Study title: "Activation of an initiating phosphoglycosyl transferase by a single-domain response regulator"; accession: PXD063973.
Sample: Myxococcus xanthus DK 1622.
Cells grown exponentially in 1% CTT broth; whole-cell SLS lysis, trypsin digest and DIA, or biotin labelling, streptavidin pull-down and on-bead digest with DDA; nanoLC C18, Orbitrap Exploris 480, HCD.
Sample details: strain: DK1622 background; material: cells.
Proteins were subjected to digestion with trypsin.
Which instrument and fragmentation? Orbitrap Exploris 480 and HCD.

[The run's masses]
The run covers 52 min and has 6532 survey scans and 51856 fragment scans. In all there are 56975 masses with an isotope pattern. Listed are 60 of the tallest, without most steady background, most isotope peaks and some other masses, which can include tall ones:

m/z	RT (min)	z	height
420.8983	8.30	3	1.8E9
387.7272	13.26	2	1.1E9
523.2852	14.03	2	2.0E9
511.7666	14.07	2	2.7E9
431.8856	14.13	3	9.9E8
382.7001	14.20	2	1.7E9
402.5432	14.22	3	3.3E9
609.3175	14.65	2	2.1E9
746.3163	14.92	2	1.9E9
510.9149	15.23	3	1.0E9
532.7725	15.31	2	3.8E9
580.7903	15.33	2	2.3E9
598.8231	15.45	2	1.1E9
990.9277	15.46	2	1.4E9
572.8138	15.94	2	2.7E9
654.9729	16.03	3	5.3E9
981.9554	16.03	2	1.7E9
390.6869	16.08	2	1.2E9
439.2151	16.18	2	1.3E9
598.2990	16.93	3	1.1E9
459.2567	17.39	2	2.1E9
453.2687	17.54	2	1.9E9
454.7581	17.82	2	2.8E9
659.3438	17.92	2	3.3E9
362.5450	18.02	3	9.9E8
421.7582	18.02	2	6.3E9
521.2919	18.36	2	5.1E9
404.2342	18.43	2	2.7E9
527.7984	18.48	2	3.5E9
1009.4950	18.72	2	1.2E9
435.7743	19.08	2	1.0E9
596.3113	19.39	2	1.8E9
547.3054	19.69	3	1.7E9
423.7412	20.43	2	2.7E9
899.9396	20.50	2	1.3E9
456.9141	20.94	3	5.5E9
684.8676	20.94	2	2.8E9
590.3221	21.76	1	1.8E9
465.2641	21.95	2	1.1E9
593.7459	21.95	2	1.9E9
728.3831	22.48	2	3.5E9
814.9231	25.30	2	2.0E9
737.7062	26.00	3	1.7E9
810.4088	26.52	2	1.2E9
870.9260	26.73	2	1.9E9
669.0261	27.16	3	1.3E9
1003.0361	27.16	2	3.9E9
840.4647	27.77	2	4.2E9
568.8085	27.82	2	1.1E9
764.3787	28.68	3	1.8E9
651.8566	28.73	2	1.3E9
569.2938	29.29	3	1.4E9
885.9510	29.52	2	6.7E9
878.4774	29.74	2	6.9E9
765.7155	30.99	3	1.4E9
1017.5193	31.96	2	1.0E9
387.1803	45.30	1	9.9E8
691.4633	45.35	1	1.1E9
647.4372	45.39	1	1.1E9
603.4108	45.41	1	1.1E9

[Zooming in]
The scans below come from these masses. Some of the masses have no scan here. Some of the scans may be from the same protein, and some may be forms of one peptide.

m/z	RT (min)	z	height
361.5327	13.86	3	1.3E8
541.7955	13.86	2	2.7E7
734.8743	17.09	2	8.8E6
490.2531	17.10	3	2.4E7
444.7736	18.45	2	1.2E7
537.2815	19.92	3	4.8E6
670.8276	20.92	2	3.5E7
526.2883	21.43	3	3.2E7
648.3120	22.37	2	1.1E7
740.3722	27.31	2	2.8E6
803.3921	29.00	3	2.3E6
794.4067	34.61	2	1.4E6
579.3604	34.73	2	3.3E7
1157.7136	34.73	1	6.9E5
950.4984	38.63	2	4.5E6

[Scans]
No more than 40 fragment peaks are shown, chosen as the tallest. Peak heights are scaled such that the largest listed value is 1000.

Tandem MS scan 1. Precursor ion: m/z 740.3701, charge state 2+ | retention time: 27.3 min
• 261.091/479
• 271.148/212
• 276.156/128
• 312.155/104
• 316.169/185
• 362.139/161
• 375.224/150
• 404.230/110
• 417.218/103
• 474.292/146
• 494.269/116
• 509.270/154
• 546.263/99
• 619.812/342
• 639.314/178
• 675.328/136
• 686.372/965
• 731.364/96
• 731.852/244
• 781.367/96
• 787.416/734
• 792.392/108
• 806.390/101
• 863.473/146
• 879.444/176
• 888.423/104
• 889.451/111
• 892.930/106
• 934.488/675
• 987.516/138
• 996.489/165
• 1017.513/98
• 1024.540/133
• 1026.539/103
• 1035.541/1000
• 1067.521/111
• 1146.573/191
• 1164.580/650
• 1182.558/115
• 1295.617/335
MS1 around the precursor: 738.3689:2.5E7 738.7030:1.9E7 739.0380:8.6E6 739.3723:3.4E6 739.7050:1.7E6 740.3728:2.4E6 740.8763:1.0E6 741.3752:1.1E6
Explained peaks: 276.16: y2+, 375.22: y3+, 474.29: y4+, 686.37: y6+, 787.42: y7+, 934.49: y8+, 1035.54: y9+, 1164.58: y10+, 1295.62: y11+, 316.17: b3+, 546.26: b5+, 509.27: y9-H2O++, 1146.57: y10-H2O+, 639.31: y11-H2O++, 731.36: p-H2O++, 261.09: int ME, 312.16: int PDV, 362.14: int MET
Peptide call: ALMETFTPDVVEK, firm
Protein: Serine/threonine protein kinase (MXAN_1892, Q1DB36)

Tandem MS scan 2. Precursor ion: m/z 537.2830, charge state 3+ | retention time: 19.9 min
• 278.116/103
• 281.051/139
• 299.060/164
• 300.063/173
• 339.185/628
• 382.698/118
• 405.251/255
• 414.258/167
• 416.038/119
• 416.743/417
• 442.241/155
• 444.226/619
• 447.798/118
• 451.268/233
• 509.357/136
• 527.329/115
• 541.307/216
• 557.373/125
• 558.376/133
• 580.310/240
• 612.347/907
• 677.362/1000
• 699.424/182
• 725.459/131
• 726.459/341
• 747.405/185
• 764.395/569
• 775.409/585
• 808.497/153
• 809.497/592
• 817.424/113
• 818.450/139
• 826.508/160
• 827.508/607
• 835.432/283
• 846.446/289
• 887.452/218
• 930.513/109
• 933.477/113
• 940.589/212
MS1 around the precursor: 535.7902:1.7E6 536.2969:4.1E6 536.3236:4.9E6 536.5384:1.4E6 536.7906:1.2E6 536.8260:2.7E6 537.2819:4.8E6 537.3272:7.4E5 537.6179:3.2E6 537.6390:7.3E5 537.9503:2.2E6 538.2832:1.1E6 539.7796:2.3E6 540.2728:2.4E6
Explained peaks: 451.27: y3+, 580.31: y4+, 677.36: y5+, 339.19: y5++, 764.40: y6+, 382.70: y6++, 835.43: y7+, 442.24: b4+, 541.31: b5+, 612.35: b6+, 775.41: b7+, 846.45: b8+, 933.48: b9+, 817.42: y7-H2O+, 818.45: a8+
Peptide call: LRGDVAYASPEYLR, firm
Protein: Serine/threonine protein kinase (MXAN_1892, Q1DB36)

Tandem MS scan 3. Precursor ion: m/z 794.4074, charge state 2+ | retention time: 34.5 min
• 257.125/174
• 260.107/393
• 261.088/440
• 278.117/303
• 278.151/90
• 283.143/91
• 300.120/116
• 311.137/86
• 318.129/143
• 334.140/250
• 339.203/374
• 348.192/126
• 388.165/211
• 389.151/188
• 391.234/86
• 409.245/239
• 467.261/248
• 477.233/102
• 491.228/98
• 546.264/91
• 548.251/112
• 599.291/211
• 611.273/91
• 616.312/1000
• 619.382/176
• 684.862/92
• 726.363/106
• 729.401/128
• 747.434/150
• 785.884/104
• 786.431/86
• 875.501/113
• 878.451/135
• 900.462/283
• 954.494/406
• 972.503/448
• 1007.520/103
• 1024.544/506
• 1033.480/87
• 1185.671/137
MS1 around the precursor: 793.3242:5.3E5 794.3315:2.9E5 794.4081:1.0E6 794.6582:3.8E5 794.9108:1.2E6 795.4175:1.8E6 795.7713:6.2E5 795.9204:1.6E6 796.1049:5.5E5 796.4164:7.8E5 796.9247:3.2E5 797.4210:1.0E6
Explained peaks: 278.12: y2+, 616.31: y5+, 729.40: y6+, 1024.54: y9+, 348.19: b3+, 477.23: b4+, 972.50: b9+, 260.11: y2-H2O+, 261.09: y2-NH3+, 388.17: y3-H2O+, 389.15: y3-NH3+, 599.29: y5-NH3+, 1007.52: y9-NH3+, 954.49: b9-H2O+, 257.13: int QQ, 300.12: int TES-H2O, 318.13: int TES, 339.20: int PLQ, 409.25: int PPTL, 467.26: int PLQQ, 619.38: int PPTLPL
Peptide call: FVTESPPTLPLQQM, good
Protein: Serine/threonine protein kinase (MXAN_1892, Q1DB36)

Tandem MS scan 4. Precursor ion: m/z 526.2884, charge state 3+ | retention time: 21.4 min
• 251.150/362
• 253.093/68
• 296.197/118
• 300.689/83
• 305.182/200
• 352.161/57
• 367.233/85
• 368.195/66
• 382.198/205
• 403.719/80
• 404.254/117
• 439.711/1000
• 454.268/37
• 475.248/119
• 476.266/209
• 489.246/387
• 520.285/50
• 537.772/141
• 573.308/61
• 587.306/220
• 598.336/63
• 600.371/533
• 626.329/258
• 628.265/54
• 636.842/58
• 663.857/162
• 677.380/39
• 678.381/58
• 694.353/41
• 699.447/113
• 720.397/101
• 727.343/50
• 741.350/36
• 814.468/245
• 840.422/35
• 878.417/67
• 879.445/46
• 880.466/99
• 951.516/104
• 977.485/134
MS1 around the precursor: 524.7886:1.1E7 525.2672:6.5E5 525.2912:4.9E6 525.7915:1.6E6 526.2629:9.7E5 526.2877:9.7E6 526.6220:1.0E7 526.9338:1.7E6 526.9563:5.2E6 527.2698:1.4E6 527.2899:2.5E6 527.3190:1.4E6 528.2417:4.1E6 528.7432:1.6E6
Explained peaks: 305.18: y3+, 404.25: y4+, 600.37: y6+, 300.69: y6++, 699.45: y7+, 814.47: y8+, 476.27: y9++, 663.86: y12++, 720.40: y13++, 251.15: b2+, 626.33: b5+, 382.20: b6++, 878.42: b7+, 439.71: b7++, 977.49: b8+, 489.25: b8++, 537.77: b9++, 587.31: b10++, 636.84: b11++, 598.34: a5+, 520.29: p-H2O+++, 253.09: int HD, 296.20: int VPV, 352.16: int VHD, 367.23: int PVVA, 454.27: int PVVAS
Peptide call: HLFEVHDVPVVASK, firm
Protein: Serine/threonine protein kinase (MXAN_1892, Q1DB36)

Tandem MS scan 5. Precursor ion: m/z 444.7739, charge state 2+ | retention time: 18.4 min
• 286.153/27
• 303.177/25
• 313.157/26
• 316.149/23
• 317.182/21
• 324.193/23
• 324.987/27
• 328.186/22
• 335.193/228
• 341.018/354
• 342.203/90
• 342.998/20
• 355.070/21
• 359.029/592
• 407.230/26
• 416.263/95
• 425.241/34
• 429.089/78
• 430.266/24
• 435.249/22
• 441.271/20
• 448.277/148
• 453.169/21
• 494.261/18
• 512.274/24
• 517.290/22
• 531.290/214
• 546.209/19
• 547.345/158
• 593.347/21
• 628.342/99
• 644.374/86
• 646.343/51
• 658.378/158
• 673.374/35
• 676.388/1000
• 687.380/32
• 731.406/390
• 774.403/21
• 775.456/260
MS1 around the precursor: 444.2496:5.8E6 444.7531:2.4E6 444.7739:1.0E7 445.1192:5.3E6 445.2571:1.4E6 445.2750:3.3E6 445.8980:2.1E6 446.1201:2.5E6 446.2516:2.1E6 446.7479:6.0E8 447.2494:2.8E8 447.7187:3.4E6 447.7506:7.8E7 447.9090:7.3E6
Explained peaks: 335.19: y3+, 448.28: y4+, 547.35: y5+, 676.39: y6+, 775.46: y7+, 342.20: b3+, 441.27: b4+, 317.18: y3-H2O+, 430.27: y4-H2O+, 658.38: y6-H2O+, 324.19: b3-H2O+, 328.19: int VEV
Peptide call: LVEVLTSK, firm
Protein: Serine/threonine protein kinase (MXAN_1892, Q1DB36)

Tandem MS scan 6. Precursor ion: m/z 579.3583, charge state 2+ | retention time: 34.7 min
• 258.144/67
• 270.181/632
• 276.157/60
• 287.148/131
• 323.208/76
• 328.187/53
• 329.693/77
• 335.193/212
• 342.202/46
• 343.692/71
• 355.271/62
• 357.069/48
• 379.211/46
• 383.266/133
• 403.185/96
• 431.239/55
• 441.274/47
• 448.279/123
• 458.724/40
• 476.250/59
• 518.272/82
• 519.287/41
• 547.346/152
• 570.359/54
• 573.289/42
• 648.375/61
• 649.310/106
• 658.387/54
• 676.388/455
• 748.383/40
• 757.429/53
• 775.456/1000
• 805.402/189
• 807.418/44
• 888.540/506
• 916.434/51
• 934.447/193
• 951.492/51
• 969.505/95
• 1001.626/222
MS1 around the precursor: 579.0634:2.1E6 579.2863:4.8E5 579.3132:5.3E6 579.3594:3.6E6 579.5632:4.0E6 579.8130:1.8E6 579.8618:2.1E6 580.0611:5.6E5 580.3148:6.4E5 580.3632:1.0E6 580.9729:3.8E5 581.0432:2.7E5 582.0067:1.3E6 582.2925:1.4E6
Against scan 5, this peptide measures about 269.17 Da heavier. Recurring here: scan 5's y3+, y4+, y5+, y6+ and y7+.
Explained peaks: 335.19: y3+, 448.28: y4+, 547.35: y5+, 676.39: y6+, 775.46: y7+, 888.54: y8+, 1001.63: y9+, 270.18: b3+, 383.27: b4+, 329.69: y6-H2O++, 355.27: a4+, 570.36: p-H2O++, 328.19: int VEV, 342.20: int LVE, 441.27: int LVEV
Peptide call: GVLLVEVLTSK, firm
Protein: Serine/threonine protein kinase (MXAN_1892, Q1DB36)

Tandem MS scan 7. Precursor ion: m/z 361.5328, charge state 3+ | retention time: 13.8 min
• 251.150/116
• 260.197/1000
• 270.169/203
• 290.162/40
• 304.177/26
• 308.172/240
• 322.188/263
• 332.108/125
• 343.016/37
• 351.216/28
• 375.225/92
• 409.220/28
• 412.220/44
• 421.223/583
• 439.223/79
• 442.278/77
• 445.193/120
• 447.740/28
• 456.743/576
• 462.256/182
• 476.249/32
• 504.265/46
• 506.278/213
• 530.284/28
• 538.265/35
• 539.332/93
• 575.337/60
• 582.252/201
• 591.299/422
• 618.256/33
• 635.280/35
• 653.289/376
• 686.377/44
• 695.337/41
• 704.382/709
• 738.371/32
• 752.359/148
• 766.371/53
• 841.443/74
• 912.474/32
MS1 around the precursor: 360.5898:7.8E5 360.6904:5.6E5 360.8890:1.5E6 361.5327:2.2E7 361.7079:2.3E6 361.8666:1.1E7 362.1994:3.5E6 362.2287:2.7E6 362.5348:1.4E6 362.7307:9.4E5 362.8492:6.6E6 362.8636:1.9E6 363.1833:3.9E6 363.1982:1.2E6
Explained peaks: 260.20: y2+, 375.23: y3+, 504.27: y4+, 591.30: y5+, 704.38: y6+, 841.44: y7+, 421.22: y7++, 912.47: y8+, 456.74: y8++, 506.28: y9++, 290.16: b6++, 686.38: y6-H2O+, 412.22: y7-H2O++, 447.74: y8-H2O++, 251.15: int HL, 308.17: int VAH, 322.19: int AHL, 332.11: int SED, 409.22: int AHLS, 445.19: int LSED
Peptide call: AVAHLSEDLK, firm
Protein: Serine/threonine protein kinase (MXAN_1892, Q1DB36)

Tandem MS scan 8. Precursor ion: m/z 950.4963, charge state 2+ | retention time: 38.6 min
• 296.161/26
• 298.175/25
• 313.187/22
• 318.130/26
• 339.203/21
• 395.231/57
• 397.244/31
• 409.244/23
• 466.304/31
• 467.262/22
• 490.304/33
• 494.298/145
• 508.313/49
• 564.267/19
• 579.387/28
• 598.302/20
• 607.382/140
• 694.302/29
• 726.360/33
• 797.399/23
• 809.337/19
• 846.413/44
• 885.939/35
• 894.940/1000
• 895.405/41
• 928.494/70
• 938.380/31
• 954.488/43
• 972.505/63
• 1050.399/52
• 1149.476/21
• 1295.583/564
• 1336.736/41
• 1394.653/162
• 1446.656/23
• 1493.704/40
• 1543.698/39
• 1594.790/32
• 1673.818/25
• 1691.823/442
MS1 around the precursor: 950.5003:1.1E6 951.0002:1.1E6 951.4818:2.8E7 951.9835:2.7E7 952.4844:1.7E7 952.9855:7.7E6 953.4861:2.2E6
Relative to scan 3, this peptide measures about 312.18 Da heavier. Recurring here: scan 3's b9+. Shifted by that mass: scan 3's y5+ to 928.49 (y8+ here), y9+ to 1336.74 (y12+ here).
Explained peaks: 928.49: y8+, 1336.74: y12+, 564.27: b5+, 972.51: b9+, 313.19: y3-H2O+, 954.49: b9-H2O+
Peptide call: FVTESPPTLPLQQMQAL, tentative
Protein: Serine/threonine protein kinase (MXAN_1892, Q1DB36), if the peptide is right

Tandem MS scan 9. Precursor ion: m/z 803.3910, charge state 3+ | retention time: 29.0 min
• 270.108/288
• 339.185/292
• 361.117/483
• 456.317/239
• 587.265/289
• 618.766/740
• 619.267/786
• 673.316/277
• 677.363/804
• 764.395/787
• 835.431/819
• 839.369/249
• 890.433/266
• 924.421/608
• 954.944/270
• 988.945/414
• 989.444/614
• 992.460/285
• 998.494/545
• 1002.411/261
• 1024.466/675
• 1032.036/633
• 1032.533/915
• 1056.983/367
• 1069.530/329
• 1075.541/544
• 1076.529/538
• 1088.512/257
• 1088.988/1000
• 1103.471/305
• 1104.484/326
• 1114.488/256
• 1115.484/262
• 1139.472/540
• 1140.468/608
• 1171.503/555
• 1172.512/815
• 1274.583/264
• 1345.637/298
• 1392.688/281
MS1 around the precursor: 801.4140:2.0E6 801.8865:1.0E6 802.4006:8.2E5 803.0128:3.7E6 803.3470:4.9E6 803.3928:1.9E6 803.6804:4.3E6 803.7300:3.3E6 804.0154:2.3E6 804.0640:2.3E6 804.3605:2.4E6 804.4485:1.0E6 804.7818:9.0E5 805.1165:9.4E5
Compared with scan 2, this peptide measures about 798.32 Da heavier. Shared peaks include scan 2's y5+, y5++, y6+ and y7+.
Explained peaks: 677.36: y5+, 339.19: y5++, 764.40: y6+, 835.43: y7+, 998.49: y8+, 1069.53: y9+, 1032.04: y18++, 1075.54: y19++, 1392.69: b13-H2O+, 1032.53: y18++ isotope
Peptide call: EESPENLLRGDVAYASPEYLR, good
Protein: Serine/threonine protein kinase (MXAN_1892, Q1DB36)

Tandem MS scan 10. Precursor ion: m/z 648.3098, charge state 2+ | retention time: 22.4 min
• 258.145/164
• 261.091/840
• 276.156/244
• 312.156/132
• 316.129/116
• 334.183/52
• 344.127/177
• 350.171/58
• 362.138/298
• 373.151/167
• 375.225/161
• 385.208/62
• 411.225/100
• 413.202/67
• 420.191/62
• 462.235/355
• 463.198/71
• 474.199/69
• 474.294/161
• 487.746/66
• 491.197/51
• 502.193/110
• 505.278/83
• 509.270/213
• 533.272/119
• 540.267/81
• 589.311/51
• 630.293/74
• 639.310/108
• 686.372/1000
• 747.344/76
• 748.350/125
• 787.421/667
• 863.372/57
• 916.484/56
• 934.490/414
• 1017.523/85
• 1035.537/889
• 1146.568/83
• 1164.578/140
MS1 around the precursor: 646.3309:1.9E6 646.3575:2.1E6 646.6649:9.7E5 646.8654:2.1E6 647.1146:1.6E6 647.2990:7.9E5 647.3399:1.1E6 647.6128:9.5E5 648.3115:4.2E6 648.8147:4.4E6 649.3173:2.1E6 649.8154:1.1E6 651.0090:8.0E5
Against scan 1, the neutral mass is about 184.12 Da lighter. The peaks in common include scan 1's y2+, y3+, y4+, y6+, y7+, y8+, y9+ and y10+. Shifted by that mass: that scan's b5+ to 362.14 (b3+ here).
Explained peaks: 276.16: y2+, 375.23: y3+, 474.29: y4+, 686.37: y6+, 787.42: y7+, 934.49: y8+, 1035.54: y9+, 1164.58: y10+, 261.09: b2+, 362.14: b3+, 258.15: y2-H2O+, 385.21: y7-H2O++, 916.48: y8-H2O+, 1017.52: y9-H2O+, 509.27: y9-H2O++, 1146.57: y10-H2O+, 344.13: b3-H2O+, 491.20: b4-H2O+, 639.31: p-H2O++, 312.16: int PDV, 350.17: int TFT, 411.23: int PDVV, 413.20: int TPDV, 540.27: int PDVVE
Peptide call: METFTPDVVEK, firm
Protein: Serine/threonine protein kinase (MXAN_1892, Q1DB36)

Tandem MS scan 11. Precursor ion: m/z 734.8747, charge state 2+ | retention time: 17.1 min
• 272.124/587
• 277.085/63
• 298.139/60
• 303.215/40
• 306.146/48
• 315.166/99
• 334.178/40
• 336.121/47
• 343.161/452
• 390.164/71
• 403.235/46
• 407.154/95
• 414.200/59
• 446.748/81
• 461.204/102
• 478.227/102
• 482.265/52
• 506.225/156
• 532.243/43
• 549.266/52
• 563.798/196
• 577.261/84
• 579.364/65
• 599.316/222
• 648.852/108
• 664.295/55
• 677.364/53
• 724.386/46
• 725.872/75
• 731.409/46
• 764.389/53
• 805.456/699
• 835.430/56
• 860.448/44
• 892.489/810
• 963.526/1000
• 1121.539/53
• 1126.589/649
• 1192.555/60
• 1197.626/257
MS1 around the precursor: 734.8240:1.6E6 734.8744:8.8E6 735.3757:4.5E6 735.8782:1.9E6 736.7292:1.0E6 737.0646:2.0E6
Explained peaks: 303.22: y2+, 579.36: y4+, 805.46: y6+, 403.24: y6++, 892.49: y7+, 446.75: y7++, 963.53: y8+, 482.27: y8++, 1126.59: y9+, 563.80: y9++, 1197.63: y10+, 599.32: y10++, 648.85: y11++, 272.12: b3+, 343.16: b4+, 506.23: b5+, 577.26: b6+, 664.30: b7+, 315.17: a4+, 478.23: a5+, 549.27: a6+, 725.87: p-H2O++, 306.15: int AYA, 334.18: int VAY, 390.16: int PEY
Peptide call: GDVAYASPEYLRK, firm
Protein: Serine/threonine protein kinase (MXAN_1892, Q1DB36)

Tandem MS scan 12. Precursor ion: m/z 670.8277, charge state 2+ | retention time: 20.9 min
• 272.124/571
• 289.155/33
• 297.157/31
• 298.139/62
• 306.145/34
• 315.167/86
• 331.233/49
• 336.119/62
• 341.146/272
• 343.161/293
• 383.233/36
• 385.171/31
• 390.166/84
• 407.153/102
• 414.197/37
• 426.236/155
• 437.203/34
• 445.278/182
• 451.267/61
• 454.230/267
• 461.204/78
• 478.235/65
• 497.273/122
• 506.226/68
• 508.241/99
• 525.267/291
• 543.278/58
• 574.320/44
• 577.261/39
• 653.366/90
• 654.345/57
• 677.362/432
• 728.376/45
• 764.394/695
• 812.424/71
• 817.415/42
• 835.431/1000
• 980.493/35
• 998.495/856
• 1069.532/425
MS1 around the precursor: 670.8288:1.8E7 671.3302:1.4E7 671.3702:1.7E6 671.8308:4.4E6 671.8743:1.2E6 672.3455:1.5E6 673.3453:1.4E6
Relative to scan 11, the neutral mass is about 128.09 Da lighter. The peaks in common include that scan's b3+, b4+, b5+ and b6+. Shifted by that mass: scan 11's y4+ to 451.27 (y3+ here), y6+ to 677.36 (y5+ here), y7+ to 764.39 (y6+ here), y8+ to 835.43 (y7+ here), y9+ to 998.50 (y8+ here).
Explained peaks: 451.27: y3+, 677.36: y5+, 764.39: y6+, 835.43: y7+, 998.50: y8+, 1069.53: y9+, 272.12: b3+, 343.16: b4+, 506.23: b5+, 577.26: b6+, 817.42: y7-H2O+, 980.49: y8-H2O+, 315.17: a4+, 306.15: int AYA, 385.17: int ASPE, 390.17: int PEY
Peptide call: GDVAYASPEYLR, firm
Protein: Serine/threonine protein kinase (MXAN_1892, Q1DB36)

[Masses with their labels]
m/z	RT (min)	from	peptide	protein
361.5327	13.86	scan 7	AVAHLSEDLK	Serine/threonine protein kinase (Q1DB36)
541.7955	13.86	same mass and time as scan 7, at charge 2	AVAHLSEDLK	Serine/threonine protein kinase (Q1DB36)
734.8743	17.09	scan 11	GDVAYASPEYLRK	Serine/threonine protein kinase (Q1DB36)
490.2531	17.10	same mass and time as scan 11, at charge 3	GDVAYASPEYLRK	Serine/threonine protein kinase (Q1DB36)
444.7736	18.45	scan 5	LVEVLTSK	Serine/threonine protein kinase (Q1DB36)
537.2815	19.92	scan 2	LRGDVAYASPEYLR	Serine/threonine protein kinase (Q1DB36)
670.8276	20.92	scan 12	GDVAYASPEYLR	Serine/threonine protein kinase (Q1DB36)
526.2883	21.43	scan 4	HLFEVHDVPVVASK	Serine/threonine protein kinase (Q1DB36)
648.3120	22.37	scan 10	METFTPDVVEK	Serine/threonine protein kinase (Q1DB36)
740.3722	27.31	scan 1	ALMETFTPDVVEK	Serine/threonine protein kinase (Q1DB36)
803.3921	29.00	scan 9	EESPENLLRGDVAYASPEYLR	Serine/threonine protein kinase (Q1DB36)
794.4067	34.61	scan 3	FVTESPPTLPLQQM	Serine/threonine protein kinase (Q1DB36)
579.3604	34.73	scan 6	GVLLVEVLTSK	Serine/threonine protein kinase (Q1DB36)
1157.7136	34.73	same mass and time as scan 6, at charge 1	GVLLVEVLTSK	Serine/threonine protein kinase (Q1DB36)
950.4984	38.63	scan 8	FVTESPPTLPLQQMQAL (uncertain)	Serine/threonine protein kinase (Q1DB36), if the peptide is right

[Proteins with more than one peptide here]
- Scans 1, 2, 3, 4, 5, 6, 7, 9, 10, 11 and 12: 11 peptides of Serine/threonine protein kinase (MXAN_1892, Q1DB36). These scans cover residues 208-229, 242-266, 270-283 and 285-307 of its 390 residues. Scan 8 may belong here too.